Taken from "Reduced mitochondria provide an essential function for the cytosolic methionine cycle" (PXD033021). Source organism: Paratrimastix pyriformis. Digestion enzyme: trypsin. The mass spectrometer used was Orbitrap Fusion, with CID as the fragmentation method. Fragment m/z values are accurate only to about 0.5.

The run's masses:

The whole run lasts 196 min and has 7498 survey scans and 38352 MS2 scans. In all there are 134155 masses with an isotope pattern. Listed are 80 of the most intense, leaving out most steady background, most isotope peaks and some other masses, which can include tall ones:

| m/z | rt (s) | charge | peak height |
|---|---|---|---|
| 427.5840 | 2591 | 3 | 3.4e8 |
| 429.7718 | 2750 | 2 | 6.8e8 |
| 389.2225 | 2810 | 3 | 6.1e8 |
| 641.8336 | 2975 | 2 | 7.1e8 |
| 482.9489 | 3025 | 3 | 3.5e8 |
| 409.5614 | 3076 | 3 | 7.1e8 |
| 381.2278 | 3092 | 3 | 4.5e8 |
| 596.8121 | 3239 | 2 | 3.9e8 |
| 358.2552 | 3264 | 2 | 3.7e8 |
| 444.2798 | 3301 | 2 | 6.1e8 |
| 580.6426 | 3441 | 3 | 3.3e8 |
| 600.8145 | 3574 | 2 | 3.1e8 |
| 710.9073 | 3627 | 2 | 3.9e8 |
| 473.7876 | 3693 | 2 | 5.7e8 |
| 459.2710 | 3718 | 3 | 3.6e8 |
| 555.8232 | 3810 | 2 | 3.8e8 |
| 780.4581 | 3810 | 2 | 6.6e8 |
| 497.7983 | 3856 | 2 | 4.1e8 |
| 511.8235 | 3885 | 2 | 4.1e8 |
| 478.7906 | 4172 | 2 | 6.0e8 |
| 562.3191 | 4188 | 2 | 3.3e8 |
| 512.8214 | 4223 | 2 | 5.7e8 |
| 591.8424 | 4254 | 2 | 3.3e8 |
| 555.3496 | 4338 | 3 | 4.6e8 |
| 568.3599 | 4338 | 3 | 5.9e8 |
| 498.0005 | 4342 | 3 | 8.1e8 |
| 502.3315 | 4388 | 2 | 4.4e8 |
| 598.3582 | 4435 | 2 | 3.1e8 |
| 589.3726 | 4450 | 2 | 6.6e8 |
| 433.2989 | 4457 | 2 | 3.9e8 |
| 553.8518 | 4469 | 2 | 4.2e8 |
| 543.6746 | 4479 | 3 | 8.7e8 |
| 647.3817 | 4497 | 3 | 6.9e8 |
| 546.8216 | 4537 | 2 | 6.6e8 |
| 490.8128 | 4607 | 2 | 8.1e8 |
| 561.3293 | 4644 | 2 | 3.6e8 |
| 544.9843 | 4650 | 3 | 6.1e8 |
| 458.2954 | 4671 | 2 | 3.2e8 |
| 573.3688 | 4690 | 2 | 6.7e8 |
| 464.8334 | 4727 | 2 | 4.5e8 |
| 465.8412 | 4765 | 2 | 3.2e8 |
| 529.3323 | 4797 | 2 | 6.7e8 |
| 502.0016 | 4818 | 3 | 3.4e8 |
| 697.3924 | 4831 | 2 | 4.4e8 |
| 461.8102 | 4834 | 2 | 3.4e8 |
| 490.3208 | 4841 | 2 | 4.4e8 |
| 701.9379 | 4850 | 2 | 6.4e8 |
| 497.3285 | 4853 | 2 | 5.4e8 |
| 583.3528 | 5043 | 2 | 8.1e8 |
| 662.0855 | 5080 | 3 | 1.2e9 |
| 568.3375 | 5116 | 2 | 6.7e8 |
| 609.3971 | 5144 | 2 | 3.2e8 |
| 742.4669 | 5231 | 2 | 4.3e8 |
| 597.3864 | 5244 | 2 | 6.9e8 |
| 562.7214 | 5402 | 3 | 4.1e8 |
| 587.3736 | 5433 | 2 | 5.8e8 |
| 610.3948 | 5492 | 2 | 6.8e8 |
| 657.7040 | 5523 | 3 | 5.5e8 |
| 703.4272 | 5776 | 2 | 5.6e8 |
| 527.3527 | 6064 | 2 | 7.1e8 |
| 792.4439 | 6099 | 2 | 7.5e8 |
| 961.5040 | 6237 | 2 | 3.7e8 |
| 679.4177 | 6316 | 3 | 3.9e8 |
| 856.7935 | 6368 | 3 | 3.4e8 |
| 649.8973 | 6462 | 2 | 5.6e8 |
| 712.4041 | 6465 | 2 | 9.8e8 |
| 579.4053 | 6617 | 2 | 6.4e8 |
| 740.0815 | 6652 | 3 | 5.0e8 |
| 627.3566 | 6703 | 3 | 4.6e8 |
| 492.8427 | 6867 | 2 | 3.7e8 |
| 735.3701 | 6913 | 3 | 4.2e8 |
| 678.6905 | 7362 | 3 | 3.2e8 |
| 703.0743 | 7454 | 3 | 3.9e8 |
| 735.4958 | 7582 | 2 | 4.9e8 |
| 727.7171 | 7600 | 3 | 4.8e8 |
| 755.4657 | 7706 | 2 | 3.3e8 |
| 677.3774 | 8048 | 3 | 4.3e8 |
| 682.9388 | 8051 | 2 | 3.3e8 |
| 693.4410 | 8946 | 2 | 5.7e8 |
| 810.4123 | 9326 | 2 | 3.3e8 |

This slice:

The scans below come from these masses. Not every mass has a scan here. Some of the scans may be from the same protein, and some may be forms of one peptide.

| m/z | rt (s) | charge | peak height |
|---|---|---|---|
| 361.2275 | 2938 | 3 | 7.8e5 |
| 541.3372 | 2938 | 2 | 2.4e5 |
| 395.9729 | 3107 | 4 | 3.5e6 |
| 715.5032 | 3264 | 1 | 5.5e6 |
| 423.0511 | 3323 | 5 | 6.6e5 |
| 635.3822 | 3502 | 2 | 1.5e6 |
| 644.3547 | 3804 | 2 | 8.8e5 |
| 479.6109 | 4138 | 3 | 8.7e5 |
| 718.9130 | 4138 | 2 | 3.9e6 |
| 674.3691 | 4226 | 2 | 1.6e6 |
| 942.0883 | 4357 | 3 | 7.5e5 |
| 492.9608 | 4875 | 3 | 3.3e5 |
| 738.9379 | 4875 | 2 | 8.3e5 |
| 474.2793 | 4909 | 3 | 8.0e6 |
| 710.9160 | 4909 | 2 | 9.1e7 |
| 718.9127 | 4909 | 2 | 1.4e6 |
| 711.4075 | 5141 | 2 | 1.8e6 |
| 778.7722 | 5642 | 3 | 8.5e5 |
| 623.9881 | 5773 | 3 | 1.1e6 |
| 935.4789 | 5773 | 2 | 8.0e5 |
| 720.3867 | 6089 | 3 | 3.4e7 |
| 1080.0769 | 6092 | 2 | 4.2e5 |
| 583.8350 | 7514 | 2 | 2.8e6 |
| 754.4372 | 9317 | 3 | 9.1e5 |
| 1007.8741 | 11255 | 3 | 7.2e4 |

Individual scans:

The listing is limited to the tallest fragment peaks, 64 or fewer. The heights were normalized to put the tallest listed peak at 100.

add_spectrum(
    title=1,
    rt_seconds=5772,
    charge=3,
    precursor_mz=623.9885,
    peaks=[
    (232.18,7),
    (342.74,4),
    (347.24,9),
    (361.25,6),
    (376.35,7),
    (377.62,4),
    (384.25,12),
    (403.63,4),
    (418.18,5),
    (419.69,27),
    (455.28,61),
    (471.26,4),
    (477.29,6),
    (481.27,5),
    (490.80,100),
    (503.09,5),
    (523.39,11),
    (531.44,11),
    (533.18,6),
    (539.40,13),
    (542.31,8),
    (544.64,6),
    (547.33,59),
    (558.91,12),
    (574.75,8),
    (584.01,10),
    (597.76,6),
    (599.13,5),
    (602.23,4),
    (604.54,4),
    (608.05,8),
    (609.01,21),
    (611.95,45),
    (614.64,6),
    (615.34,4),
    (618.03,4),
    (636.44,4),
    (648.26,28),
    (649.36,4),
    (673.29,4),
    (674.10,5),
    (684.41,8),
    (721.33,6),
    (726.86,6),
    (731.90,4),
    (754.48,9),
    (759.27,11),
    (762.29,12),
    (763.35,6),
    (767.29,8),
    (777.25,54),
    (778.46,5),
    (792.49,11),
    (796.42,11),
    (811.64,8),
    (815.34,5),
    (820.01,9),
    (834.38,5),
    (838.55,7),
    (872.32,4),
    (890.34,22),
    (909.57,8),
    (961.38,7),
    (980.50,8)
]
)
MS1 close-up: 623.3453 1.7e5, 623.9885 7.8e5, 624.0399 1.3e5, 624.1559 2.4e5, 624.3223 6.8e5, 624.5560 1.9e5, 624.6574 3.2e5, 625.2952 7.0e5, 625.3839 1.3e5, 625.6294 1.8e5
Candidate: (+229.16)-QLAGPAAAALEDDADGR
Probability: 99%
Other possibilities: none
Source protein: Calpain-type cysteine protease ADL1 (PAPYR_1190, A0ABQ8USC0)
Identified fragments:
m/z 232.18: y2
m/z 347.24: y3
m/z 384.25: b6^2
m/z 418.18: y4
m/z 419.69: b7^2
m/z 455.28: b8^2
m/z 471.26: b2
m/z 481.27: y9^2
m/z 490.80: b9^2
m/z 533.18: y5
m/z 542.31: b3
m/z 547.33: b10^2
m/z 611.95: b11^2
m/z 636.44: y13^2
m/z 648.26: y6
m/z 649.36: y6 13C
m/z 726.86: b13^2
m/z 759.27: y7-18
m/z 762.29: b14^2
m/z 767.29: b6
m/z 777.25: y7
m/z 820.01: b15^2
m/z 838.55: b7
m/z 872.32: y8-18
m/z 890.34: y8
m/z 909.57: b8
m/z 961.38: y9
m/z 980.50: b9

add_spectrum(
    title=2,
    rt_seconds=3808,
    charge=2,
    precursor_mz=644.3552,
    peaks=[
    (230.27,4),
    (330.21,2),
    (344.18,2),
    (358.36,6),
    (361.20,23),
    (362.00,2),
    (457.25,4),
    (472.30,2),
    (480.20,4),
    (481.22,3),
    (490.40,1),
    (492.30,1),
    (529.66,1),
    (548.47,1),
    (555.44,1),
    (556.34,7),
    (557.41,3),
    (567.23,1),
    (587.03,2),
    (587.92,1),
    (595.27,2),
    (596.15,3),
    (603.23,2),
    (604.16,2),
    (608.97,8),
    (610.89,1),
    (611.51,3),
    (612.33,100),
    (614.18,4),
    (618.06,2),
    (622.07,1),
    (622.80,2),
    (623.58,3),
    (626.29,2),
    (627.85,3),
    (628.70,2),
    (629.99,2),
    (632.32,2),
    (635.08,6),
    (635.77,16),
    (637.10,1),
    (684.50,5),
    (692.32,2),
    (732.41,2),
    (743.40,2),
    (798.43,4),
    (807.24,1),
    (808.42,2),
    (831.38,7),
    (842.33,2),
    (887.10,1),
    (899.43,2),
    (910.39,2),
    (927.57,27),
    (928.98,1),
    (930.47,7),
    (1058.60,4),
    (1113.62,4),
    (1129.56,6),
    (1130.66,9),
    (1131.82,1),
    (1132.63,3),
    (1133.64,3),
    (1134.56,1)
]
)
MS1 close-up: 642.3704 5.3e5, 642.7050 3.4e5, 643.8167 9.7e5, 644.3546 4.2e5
Candidate: (+229.16)-QVVQNEWR
Probability: 99%
Other possibilities: none
Source protein: Calpain-type cysteine protease ADL1 (PAPYR_1190, A0ABQ8USC0)
Identified fragments:
m/z 344.18: y2-17
m/z 358.36: b1
m/z 361.20: y2
m/z 362.00: y2 13C
m/z 457.25: b2
m/z 472.30: y3-18
m/z 556.34: b3
m/z 557.41: b3 13C
m/z 684.50: b4
m/z 798.43: b5
m/z 831.38: y6
m/z 899.43: a6
m/z 927.57: b6
m/z 930.47: y7
m/z 1113.62: b7

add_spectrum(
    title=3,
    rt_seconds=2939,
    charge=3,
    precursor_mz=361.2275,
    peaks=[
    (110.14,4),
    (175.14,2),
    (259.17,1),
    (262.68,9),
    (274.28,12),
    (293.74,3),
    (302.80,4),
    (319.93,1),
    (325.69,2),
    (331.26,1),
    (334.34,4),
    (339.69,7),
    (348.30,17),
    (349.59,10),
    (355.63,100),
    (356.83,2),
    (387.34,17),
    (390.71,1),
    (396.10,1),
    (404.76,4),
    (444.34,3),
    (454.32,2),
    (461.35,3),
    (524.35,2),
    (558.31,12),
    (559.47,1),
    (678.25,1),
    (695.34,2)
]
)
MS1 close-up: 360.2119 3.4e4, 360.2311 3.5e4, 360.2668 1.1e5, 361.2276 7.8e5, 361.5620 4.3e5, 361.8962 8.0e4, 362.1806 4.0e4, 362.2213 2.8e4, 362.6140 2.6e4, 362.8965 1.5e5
Candidate: (+229.16)-TLNHLVR
Probability: 99%
Other possibilities: none
Source protein: Luminal-binding protein 4 (PAPYR_3039, A0ABQ8UTB7)
Identified fragments:
m/z 110.14: immonium H
m/z 175.14: y1
m/z 262.68: y4^2
m/z 274.28: y2
m/z 331.26: b1
m/z 348.30: b4^2
m/z 355.63: precursor-18^3
m/z 387.34: y3
m/z 404.76: b5^2
m/z 444.34: b2
m/z 524.35: y4
m/z 558.31: b3
m/z 559.47: b3 13C

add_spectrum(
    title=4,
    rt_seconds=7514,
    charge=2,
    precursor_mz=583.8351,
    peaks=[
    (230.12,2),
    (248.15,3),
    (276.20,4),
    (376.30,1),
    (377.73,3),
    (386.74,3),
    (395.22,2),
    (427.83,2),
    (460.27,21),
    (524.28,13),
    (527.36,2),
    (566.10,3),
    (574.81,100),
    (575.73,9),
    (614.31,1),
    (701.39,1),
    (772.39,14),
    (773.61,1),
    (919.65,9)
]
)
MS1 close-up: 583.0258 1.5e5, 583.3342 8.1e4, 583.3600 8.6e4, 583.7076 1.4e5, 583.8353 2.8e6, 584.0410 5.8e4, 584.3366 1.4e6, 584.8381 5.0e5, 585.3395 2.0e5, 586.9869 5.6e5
Candidate: (+229.16)-IALSSAFQT
Probability: 99%
Other possibilities: none
Source protein: Luminal-binding protein 4 (PAPYR_3039, A0ABQ8UTB7)
Identified fragments:
m/z 230.12: y2-18
m/z 248.15: y2
m/z 395.22: y3
m/z 527.36: b3
m/z 574.81: precursor-18^2
m/z 614.31: b4
m/z 701.39: b5
m/z 772.39: b6
m/z 919.65: b7

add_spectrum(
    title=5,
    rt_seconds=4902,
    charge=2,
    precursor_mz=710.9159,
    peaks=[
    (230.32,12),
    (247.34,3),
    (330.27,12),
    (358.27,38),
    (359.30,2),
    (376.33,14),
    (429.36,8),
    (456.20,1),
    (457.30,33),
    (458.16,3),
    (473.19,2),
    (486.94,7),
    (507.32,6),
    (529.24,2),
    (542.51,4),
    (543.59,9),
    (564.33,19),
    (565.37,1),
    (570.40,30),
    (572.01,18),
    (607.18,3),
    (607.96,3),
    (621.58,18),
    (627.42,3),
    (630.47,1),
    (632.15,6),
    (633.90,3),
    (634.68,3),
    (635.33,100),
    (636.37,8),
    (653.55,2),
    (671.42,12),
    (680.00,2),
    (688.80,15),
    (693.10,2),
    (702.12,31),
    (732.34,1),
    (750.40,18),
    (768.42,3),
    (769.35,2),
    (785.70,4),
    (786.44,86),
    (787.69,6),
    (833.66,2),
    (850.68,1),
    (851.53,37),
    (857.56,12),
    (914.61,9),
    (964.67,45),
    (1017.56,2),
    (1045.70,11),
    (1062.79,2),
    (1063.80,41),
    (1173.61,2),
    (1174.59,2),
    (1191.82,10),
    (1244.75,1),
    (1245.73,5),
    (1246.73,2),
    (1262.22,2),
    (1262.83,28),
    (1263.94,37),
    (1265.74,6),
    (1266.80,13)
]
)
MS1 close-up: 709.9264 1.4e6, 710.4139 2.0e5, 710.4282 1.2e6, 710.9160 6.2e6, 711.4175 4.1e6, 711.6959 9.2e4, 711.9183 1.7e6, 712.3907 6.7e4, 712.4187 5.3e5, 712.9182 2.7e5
Candidate: (+229.16)-QVLTDAGMK(+229.16)
Probability: 99%
Other possibilities: none
Source protein: Luminal-binding protein 4 (PAPYR_3039, A0ABQ8UTB7)
Identified fragments:
m/z 330.27: a1
m/z 358.27: b1
m/z 376.33: y1
m/z 429.36: a2
m/z 457.30: b2
m/z 458.16: b2 13C
m/z 507.32: y2
m/z 542.51: a3
m/z 564.33: y3
m/z 565.37: y3 13C
m/z 570.40: b3
m/z 635.33: y4
m/z 636.37: y4 13C
m/z 671.42: b4
m/z 702.12: precursor-18^2
m/z 750.40: y5
m/z 768.42: b5-18
m/z 786.44: b5
m/z 851.53: y6
m/z 857.56: b6
m/z 914.61: b7
m/z 964.67: y7
m/z 1045.70: b8 or y8-18
m/z 1063.80: y8

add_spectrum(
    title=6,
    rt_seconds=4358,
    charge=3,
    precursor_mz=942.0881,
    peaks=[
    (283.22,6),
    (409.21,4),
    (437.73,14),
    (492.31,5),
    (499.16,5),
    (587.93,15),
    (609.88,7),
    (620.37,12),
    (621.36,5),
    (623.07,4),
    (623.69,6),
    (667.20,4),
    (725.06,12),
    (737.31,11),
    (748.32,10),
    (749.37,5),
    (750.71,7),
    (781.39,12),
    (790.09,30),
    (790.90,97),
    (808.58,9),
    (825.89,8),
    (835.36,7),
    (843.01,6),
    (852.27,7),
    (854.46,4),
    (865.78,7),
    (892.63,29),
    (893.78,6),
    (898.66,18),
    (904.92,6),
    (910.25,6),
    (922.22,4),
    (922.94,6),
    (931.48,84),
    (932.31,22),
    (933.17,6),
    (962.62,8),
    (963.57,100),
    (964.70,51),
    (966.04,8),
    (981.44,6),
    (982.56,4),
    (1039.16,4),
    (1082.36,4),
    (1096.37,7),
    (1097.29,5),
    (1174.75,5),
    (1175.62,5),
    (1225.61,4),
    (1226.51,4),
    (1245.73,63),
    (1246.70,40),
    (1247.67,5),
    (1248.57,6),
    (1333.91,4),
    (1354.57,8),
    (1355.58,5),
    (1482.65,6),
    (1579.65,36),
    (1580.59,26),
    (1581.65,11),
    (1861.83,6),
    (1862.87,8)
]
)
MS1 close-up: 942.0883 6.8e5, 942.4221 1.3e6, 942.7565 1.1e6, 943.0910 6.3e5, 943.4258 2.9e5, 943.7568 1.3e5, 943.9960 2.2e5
Candidate: (+229.16)-VYQQSGAPGGAPGAEEDEDTHHDDL
Probability: 99%
Other possibilities: none
Source protein: Luminal-binding protein 4 (PAPYR_3039, A0ABQ8UTB7)
Identified fragments:
m/z 492.31: b2
m/z 499.16: y4
m/z 587.93: b10^2
m/z 620.37: b3
m/z 621.36: b3 13C
m/z 737.31: y6
m/z 748.32: b4
m/z 749.37: b4 13C
m/z 781.39: y14-18^2
m/z 790.09: y14^2
m/z 825.89: y15^2
m/z 852.27: y7
m/z 854.46: y16^2
m/z 892.63: b6 or b24-18^3
m/z 898.66: b24^3
m/z 931.48: y18^2
m/z 963.57: b7
m/z 964.70: b7 13C
m/z 981.44: y8
m/z 982.56: y8 13C
m/z 1039.16: y21^2
m/z 1096.37: y9
m/z 1097.29: y9 13C
m/z 1174.75: b10
m/z 1225.61: y10
m/z 1245.73: b11
m/z 1246.70: b11 13C
m/z 1248.57: y24^2
m/z 1354.57: y11
m/z 1355.58: y11 13C
m/z 1482.65: y13
m/z 1579.65: y14
m/z 1580.59: y14 13C
m/z 1861.83: y18
m/z 1862.87: y18 13C

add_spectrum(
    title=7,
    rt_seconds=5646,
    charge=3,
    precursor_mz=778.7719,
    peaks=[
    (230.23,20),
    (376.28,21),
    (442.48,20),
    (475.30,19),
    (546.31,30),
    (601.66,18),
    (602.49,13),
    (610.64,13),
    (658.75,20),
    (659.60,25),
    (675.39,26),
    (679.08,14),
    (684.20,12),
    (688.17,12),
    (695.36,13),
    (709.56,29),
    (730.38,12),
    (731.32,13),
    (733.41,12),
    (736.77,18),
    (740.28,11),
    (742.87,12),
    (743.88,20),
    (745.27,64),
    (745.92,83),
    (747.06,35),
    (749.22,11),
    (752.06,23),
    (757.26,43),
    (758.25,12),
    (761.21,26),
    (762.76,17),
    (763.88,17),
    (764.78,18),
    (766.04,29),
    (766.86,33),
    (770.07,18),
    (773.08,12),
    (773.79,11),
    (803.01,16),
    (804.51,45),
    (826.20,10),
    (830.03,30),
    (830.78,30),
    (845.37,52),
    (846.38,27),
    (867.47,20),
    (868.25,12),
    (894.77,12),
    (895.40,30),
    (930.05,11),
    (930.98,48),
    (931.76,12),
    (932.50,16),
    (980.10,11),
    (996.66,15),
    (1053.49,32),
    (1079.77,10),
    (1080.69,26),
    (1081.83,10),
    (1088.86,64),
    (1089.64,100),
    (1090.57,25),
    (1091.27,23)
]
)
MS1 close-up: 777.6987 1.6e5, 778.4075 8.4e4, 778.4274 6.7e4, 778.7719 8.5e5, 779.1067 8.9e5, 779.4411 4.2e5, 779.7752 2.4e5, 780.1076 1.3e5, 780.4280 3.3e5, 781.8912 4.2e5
Candidate: (+229.16)-LEEEDK(+229.16)NTIEEAVK(+229.16)
Probability: 99%
Other possibilities: none
Source protein: Luminal-binding protein 4 (PAPYR_3039, A0ABQ8UTB7)
Identified fragments:
m/z 376.28: y1
m/z 475.30: y2
m/z 546.31: y3
m/z 675.39: y4
m/z 709.56: b8^2
m/z 730.38: b4
m/z 745.92: y9^2
m/z 766.04: b9^2
m/z 773.08: precursor-18^3
m/z 803.01: y10^2
m/z 804.51: y5
m/z 830.78: b10^2
m/z 845.37: b5
m/z 846.38: b5 13C
m/z 867.47: y11^2
m/z 895.40: b11^2
m/z 930.98: b12^2
m/z 932.50: y12^2
m/z 980.10: b13^2
m/z 996.66: y13^2

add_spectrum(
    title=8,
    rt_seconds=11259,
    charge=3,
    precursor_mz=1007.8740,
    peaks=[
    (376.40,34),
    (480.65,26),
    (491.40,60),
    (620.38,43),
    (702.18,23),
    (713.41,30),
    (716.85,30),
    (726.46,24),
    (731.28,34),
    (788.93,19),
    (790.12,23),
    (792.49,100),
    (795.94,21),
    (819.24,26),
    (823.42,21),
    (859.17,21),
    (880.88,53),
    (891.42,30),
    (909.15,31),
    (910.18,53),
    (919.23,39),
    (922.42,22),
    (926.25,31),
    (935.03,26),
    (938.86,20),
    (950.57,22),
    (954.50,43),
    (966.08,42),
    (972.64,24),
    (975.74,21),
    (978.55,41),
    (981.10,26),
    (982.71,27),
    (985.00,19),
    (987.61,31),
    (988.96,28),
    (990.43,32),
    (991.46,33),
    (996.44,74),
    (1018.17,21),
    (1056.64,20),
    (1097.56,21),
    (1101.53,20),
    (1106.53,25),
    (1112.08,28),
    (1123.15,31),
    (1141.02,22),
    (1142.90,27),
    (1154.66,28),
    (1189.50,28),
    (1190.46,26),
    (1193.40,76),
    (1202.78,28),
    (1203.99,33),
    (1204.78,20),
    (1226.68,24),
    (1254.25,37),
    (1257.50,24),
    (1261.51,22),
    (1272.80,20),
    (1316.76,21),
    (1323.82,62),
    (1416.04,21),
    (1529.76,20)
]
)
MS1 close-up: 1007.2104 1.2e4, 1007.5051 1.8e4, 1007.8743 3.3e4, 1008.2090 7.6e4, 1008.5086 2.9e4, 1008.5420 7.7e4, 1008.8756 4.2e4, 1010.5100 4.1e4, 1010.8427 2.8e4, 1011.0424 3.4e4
Candidate: (+229.16)-GTPQIEVTFEVDTNGILSVTAEDK(+229.16)
Probability: 99%
Other possibilities: none
Source protein: Luminal-binding protein 4 (PAPYR_3039, A0ABQ8UTB7)
Identified fragments:
m/z 376.40: y1
m/z 491.40: y2
m/z 620.38: y3
m/z 726.46: b5
m/z 792.49: y5
m/z 880.88: b14^2
m/z 891.42: y6
m/z 954.50: b7
m/z 966.08: b16^2
m/z 978.55: y7
m/z 1202.78: b9
m/z 1261.51: y10
m/z 1323.82: b23^2

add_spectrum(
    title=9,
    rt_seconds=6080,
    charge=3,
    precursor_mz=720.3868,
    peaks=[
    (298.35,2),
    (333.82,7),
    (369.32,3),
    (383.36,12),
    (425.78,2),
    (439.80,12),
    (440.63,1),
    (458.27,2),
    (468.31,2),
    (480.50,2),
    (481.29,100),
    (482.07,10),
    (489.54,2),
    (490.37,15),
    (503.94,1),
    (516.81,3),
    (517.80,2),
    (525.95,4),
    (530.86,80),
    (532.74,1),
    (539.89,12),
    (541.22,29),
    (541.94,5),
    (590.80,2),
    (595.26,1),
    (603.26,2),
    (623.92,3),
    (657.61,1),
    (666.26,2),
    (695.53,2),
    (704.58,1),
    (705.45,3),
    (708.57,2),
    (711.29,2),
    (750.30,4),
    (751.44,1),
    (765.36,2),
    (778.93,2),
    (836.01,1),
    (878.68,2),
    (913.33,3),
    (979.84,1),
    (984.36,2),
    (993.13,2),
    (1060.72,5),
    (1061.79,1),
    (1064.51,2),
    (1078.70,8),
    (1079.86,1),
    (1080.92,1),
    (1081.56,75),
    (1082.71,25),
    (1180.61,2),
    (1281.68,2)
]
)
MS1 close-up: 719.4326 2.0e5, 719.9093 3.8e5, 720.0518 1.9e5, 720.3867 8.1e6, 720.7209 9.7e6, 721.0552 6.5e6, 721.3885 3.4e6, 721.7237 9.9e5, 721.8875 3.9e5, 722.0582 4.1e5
Candidate: (+229.16)-VEHAVITVPAYFNDAQR
Probability: 99%
Other possibilities: none
Source protein: Luminal-binding protein 4 (PAPYR_3039, A0ABQ8UTB7)
Identified fragments:
m/z 298.35: b3^2
m/z 333.82: b4^2
m/z 383.36: b5^2
m/z 439.80: b6^2
m/z 481.29: b7-18^2
m/z 490.37: b7^2
m/z 530.86: b8-18^2
m/z 539.89: b8^2
m/z 541.22: y9^2
m/z 603.26: y5
m/z 623.92: b10^2
m/z 705.45: b11^2
m/z 750.30: y6
m/z 751.44: y6 13C
m/z 765.36: b5
m/z 913.33: y7
m/z 1060.72: b8-18
m/z 1061.79: b8-18 13C
m/z 1078.70: b8
m/z 1079.86: b8 13C
m/z 1081.56: y9
m/z 1082.71: y9 13C
m/z 1180.61: y10
m/z 1281.68: y11

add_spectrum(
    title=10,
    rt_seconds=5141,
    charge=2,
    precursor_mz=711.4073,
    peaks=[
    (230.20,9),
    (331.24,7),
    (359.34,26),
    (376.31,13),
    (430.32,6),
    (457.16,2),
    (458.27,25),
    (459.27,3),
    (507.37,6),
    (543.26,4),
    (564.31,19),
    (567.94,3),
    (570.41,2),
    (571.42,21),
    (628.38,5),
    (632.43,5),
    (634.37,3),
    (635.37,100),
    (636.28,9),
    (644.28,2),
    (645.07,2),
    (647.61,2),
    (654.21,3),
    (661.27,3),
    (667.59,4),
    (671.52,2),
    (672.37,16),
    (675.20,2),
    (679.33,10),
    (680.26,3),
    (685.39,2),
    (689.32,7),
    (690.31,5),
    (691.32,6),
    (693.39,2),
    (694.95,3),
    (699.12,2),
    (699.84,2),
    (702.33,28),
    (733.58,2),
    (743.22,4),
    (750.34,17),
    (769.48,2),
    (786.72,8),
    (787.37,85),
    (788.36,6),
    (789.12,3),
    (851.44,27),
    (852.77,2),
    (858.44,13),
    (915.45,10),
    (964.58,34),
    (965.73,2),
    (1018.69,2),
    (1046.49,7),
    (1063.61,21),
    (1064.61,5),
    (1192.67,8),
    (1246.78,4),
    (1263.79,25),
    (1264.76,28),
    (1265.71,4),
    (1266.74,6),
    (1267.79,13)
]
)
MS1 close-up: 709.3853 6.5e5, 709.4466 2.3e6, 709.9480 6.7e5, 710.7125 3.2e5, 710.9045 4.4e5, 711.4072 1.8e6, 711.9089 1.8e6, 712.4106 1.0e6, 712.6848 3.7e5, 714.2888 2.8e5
Against scan 5, this peptide measures about 0.98 Da heavier. The peaks in common include scan 5's y1, y2, y3, y4, y5, y6, y7 and y8.
Candidate: (+229.16)-Q(+0.98)VLTDAGMK(+229.16)
Probability: 99%
Other possibilities: none
Source protein: Luminal-binding protein 4 (PAPYR_3039, A0ABQ8UTB7)
Identified fragments:
m/z 331.24: a1
m/z 359.34: b1 or y1-17
m/z 376.31: y1
m/z 430.32: a2
m/z 458.27: b2
m/z 459.27: b2 13C
m/z 507.37: y2
m/z 564.31: y3
m/z 571.42: b3
m/z 635.37: y4
m/z 636.28: y4 13C
m/z 672.37: b4
m/z 702.33: precursor-18^2
m/z 750.34: y5
m/z 769.48: b5-18
m/z 787.37: b5
m/z 788.36: b5 13C
m/z 851.44: y6
m/z 858.44: b6
m/z 915.45: b7
m/z 964.58: y7
m/z 965.73: y7 13C
m/z 1046.49: b8
m/z 1063.61: y8
m/z 1064.61: y8 13C

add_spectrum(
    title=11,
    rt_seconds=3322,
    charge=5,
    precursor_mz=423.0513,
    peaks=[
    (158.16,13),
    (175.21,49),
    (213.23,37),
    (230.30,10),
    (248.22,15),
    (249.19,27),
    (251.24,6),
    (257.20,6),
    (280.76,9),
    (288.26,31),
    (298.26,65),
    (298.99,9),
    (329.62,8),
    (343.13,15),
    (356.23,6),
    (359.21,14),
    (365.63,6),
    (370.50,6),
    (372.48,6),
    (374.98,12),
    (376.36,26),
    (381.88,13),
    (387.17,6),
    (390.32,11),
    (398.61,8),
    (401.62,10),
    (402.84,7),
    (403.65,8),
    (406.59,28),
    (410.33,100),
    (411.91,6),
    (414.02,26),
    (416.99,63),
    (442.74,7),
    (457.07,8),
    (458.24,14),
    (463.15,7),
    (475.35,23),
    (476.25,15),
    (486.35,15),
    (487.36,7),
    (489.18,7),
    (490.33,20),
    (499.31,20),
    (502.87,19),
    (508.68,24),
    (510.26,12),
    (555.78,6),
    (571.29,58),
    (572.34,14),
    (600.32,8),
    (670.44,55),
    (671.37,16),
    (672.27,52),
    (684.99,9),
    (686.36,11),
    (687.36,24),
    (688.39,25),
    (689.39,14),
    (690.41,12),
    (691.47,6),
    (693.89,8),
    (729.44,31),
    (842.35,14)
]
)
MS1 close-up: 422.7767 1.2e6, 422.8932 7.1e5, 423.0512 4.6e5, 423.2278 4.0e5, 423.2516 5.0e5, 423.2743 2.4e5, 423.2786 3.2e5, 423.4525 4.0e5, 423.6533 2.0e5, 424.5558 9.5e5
Candidate: no reliable match

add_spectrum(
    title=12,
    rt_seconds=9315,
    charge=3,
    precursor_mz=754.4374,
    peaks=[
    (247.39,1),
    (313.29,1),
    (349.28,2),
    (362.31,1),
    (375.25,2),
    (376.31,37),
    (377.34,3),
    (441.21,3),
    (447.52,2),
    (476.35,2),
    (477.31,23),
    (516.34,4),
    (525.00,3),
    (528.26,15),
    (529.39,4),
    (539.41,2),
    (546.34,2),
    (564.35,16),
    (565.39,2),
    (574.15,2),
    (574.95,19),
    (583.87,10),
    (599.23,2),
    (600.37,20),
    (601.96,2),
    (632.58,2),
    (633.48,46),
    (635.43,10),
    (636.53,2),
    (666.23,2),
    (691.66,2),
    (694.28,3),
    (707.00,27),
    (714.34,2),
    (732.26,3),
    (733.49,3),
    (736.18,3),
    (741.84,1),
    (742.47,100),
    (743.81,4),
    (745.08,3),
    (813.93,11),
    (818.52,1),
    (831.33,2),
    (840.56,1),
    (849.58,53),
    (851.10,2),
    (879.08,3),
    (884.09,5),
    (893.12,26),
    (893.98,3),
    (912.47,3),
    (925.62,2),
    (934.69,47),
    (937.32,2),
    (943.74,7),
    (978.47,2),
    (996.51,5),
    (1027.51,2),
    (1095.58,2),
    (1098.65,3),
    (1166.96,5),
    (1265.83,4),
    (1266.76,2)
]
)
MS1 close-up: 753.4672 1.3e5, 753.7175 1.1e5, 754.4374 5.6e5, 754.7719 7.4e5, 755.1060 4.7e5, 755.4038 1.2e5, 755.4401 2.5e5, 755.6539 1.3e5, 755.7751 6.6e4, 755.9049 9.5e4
Candidate: (+229.16)-WALPPVSSVVFVDASTK(+229.16)
Probability: 99%
Other possibilities: none
Source protein: Calpain-type cysteine protease ADL1 (PAPYR_1190, A0ABQ8USC0)
Identified fragments:
m/z 376.31: y1
m/z 377.34: y1 13C
m/z 477.31: y2
m/z 539.41: y8-18^2
m/z 546.34: y3-18
m/z 564.35: y3
m/z 565.39: y3 13C
m/z 574.95: b9-18^2
m/z 583.87: b9^2
m/z 600.37: b3
m/z 633.48: b10^2
m/z 635.43: y4
m/z 636.53: y4 13C
m/z 707.00: b11^2
m/z 813.93: b13^2
m/z 849.58: y6 or b14^2
m/z 879.08: y15-18^2
m/z 884.09: b15-18^2
m/z 893.12: b15^2
m/z 934.69: b16-18^2
m/z 943.74: b16^2
m/z 996.51: y7
m/z 1095.58: y8
m/z 1265.83: b10
m/z 1266.76: b10 13C

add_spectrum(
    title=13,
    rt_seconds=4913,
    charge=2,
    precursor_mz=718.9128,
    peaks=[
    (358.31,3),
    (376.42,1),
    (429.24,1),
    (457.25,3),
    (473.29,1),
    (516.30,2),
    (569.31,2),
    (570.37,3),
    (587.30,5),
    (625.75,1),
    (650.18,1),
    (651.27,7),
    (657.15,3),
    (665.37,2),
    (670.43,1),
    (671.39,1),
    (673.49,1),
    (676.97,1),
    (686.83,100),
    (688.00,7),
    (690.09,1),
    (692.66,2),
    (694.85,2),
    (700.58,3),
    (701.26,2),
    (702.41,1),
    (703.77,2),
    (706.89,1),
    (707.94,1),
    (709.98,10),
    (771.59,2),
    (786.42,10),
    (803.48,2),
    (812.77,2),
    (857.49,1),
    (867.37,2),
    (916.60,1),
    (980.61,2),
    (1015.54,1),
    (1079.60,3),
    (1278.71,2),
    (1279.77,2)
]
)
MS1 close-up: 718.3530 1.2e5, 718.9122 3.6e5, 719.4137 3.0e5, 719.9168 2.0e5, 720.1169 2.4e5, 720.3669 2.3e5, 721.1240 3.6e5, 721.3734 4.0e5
Compared with scan 5, the neutral mass is about 15.99 Da heavier. Shared peaks include scan 5's b2, b3, b4, b5 and b6. Shifted by that mass: that scan's y4 to 651.27, y7 to 980.61, y8 to 1079.60.
Candidate: (+229.16)-QVLTDAGM(+15.99)K(+229.16)
Probability: 99%
Other possibilities: none
Source protein: Luminal-binding protein 4 (PAPYR_3039, A0ABQ8UTB7)
Identified fragments:
m/z 457.25: b2
m/z 570.37: b3
m/z 651.27: y4
m/z 671.39: b4
m/z 709.98: precursor-18^2
m/z 786.42: b5
m/z 857.49: b6
m/z 980.61: y7
m/z 1079.60: y8

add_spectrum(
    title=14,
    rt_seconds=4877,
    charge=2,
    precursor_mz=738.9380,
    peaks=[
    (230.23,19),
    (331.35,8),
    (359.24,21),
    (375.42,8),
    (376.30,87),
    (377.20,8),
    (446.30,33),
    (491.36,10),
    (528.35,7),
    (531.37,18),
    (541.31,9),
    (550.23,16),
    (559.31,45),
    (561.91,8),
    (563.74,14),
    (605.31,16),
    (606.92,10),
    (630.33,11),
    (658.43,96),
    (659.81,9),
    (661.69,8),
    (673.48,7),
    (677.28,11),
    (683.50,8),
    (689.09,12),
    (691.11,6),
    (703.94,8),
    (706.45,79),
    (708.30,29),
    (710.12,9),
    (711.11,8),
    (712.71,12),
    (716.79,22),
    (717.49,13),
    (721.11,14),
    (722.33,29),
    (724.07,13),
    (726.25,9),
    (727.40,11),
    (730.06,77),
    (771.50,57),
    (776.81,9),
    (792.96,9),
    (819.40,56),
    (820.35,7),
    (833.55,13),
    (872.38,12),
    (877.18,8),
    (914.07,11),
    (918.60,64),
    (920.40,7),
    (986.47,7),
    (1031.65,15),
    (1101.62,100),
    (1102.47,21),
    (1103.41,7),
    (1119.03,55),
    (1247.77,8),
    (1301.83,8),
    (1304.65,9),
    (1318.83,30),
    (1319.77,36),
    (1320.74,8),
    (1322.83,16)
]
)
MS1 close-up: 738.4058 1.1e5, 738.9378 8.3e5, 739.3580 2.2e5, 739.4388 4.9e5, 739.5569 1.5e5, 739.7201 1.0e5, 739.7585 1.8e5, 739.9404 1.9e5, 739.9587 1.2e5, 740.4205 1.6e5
Candidate: (+229.16)-ESIVITNDK(+229.16)
Probability: 99%
Other possibilities: none
Source protein: Luminal-binding protein 4 (PAPYR_3039, A0ABQ8UTB7)
Identified fragments:
m/z 331.35: a1
m/z 359.24: b1
m/z 376.30: y1
m/z 377.20: y1 13C
m/z 446.30: b2
m/z 491.36: y2
m/z 531.37: a3
m/z 541.31: b3-18
m/z 559.31: b3
m/z 605.31: y3
m/z 658.43: b4
m/z 706.45: y4
m/z 730.06: precursor-18^2
m/z 771.50: b5
m/z 819.40: y5
m/z 820.35: y5 13C
m/z 918.60: y6
m/z 986.47: b7
m/z 1031.65: y7
m/z 1101.62: b8
m/z 1102.47: b8 13C

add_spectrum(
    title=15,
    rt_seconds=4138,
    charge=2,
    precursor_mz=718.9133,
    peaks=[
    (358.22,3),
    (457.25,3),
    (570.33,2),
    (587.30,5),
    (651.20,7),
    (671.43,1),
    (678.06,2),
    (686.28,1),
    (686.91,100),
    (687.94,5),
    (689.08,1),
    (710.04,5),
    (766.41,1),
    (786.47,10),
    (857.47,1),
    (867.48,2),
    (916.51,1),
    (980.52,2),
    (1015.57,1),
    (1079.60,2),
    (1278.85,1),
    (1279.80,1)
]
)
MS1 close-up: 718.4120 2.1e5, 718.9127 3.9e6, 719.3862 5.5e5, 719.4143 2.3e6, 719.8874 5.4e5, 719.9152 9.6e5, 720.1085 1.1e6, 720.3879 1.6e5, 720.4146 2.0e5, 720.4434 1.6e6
Same precursor as scan 13, but 13 min earlier. The peaks in common include that scan's b2, b3, b4, b5, b6, y7 and y8.
Candidate: (+229.16)-QVLTDAGM(+15.99)K(+229.16)
Probability: 99%
Other possibilities: none
Source protein: Luminal-binding protein 4 (PAPYR_3039, A0ABQ8UTB7)
Identified fragments:
m/z 457.25: b2
m/z 570.33: b3
m/z 671.43: b4
m/z 710.04: precursor-18^2
m/z 766.41: y5
m/z 786.47: b5
m/z 857.47: b6
m/z 867.48: y6
m/z 980.52: y7
m/z 1079.60: y8

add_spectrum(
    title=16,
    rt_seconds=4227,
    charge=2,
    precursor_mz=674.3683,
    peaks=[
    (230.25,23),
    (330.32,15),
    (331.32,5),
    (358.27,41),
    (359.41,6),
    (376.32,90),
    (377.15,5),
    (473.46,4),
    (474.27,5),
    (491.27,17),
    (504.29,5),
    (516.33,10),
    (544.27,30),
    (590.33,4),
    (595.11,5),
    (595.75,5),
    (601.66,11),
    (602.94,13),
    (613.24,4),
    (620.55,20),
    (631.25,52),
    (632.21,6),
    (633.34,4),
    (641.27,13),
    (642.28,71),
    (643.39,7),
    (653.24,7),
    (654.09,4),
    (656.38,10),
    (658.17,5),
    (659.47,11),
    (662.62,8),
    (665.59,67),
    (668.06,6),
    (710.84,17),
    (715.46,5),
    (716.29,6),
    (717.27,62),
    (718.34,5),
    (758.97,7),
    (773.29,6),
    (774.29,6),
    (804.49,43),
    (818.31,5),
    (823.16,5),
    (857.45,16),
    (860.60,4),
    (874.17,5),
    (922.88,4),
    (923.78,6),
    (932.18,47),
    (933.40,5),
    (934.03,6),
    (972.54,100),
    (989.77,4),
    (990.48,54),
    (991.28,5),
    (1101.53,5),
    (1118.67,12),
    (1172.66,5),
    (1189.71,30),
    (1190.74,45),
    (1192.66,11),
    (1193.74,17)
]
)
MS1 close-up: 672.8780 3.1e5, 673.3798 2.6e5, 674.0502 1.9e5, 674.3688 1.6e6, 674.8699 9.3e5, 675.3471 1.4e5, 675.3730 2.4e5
Candidate: (+229.16)-QWSPEDK(+229.16)
Probability: 95%
Other possibilities: none
Source protein: Calpain-type cysteine protease ADL1 (PAPYR_1190, A0ABQ8USC0)
Identified fragments:
m/z 330.32: a1
m/z 358.27: b1
m/z 359.41: b1 13C
m/z 376.32: y1
m/z 377.15: y1 13C
m/z 474.27: y2-17
m/z 491.27: y2
m/z 516.33: a2
m/z 544.27: b2
m/z 613.24: b3-18
m/z 620.55: y3
m/z 631.25: b3
m/z 632.21: b3 13C
m/z 665.59: precursor-18^2
m/z 717.27: y4
m/z 718.34: y4 13C
m/z 804.49: y5
m/z 857.45: b5
m/z 972.54: b6
m/z 990.48: y6
m/z 991.28: y6 13C

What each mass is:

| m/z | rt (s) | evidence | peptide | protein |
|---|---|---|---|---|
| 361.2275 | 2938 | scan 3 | (+229.16)-TLNHLVR | Luminal-binding protein 4 (A0ABQ8UTB7) |
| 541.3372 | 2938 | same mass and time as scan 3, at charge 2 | (+229.16)-TLNHLVR | Luminal-binding protein 4 (A0ABQ8UTB7) |
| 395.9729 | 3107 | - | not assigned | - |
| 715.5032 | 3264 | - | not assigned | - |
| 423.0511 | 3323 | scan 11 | not assigned | - |
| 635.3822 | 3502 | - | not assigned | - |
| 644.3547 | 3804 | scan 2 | (+229.16)-QVVQNEWR | Calpain-type cysteine protease ADL1 (A0ABQ8USC0) |
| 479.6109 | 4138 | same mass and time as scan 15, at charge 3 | (+229.16)-QVLTDAGM(+15.99)K(+229.16) | Luminal-binding protein 4 (A0ABQ8UTB7) |
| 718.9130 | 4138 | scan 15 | (+229.16)-QVLTDAGM(+15.99)K(+229.16) | Luminal-binding protein 4 (A0ABQ8UTB7) |
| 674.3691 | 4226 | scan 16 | (+229.16)-QWSPEDK(+229.16) | Calpain-type cysteine protease ADL1 (A0ABQ8USC0) |
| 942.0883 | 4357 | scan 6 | (+229.16)-VYQQSGAPGGAPGAEEDEDTHHDDL | Luminal-binding protein 4 (A0ABQ8UTB7) |
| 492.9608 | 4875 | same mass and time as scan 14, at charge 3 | (+229.16)-ESIVITNDK(+229.16) | Luminal-binding protein 4 (A0ABQ8UTB7) |
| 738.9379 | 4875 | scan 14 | (+229.16)-ESIVITNDK(+229.16) | Luminal-binding protein 4 (A0ABQ8UTB7) |
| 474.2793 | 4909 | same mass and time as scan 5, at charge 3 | (+229.16)-QVLTDAGMK(+229.16) | Luminal-binding protein 4 (A0ABQ8UTB7) |
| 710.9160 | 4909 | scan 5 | (+229.16)-QVLTDAGMK(+229.16) | Luminal-binding protein 4 (A0ABQ8UTB7) |
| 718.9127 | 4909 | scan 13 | (+229.16)-QVLTDAGM(+15.99)K(+229.16) | Luminal-binding protein 4 (A0ABQ8UTB7) |
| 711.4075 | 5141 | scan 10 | (+229.16)-Q(+0.98)VLTDAGMK(+229.16) | Luminal-binding protein 4 (A0ABQ8UTB7) |
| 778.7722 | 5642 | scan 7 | (+229.16)-LEEEDK(+229.16)NTIEEAVK(+229.16) | Luminal-binding protein 4 (A0ABQ8UTB7) |
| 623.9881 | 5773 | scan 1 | (+229.16)-QLAGPAAAALEDDADGR | Calpain-type cysteine protease ADL1 (A0ABQ8USC0) |
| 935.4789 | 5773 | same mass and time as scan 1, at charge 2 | (+229.16)-QLAGPAAAALEDDADGR | Calpain-type cysteine protease ADL1 (A0ABQ8USC0) |
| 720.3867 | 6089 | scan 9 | (+229.16)-VEHAVITVPAYFNDAQR | Luminal-binding protein 4 (A0ABQ8UTB7) |
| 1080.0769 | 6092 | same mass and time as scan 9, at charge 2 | (+229.16)-VEHAVITVPAYFNDAQR | Luminal-binding protein 4 (A0ABQ8UTB7) |
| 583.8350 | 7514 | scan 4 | (+229.16)-IALSSAFQT | Luminal-binding protein 4 (A0ABQ8UTB7) |
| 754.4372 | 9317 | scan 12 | (+229.16)-WALPPVSSVVFVDASTK(+229.16) | Calpain-type cysteine protease ADL1 (A0ABQ8USC0) |
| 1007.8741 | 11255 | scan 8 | (+229.16)-GTPQIEVTFEVDTNGILSVTAEDK(+229.16) | Luminal-binding protein 4 (A0ABQ8UTB7) |

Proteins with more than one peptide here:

- Scans 1, 2, 12 and 16: 4 peptides of Calpain-type cysteine protease ADL1 (PAPYR_1190, A0ABQ8USC0). These scans cover residues 187-203, 614-630, 1182-1188 and 1810-1817 of its 1951 residues.
- Scans 3, 4, 5, 6, 7, 8, 9, 10, 13, 14 and 15: 8 peptides of Luminal-binding protein 4 (PAPYR_3039, A0ABQ8UTB7). These scans cover residues 270-286, 368-374, 403-411, 450-458, 599-622, 628-636, 692-705 and 740-764 of its 764 residues.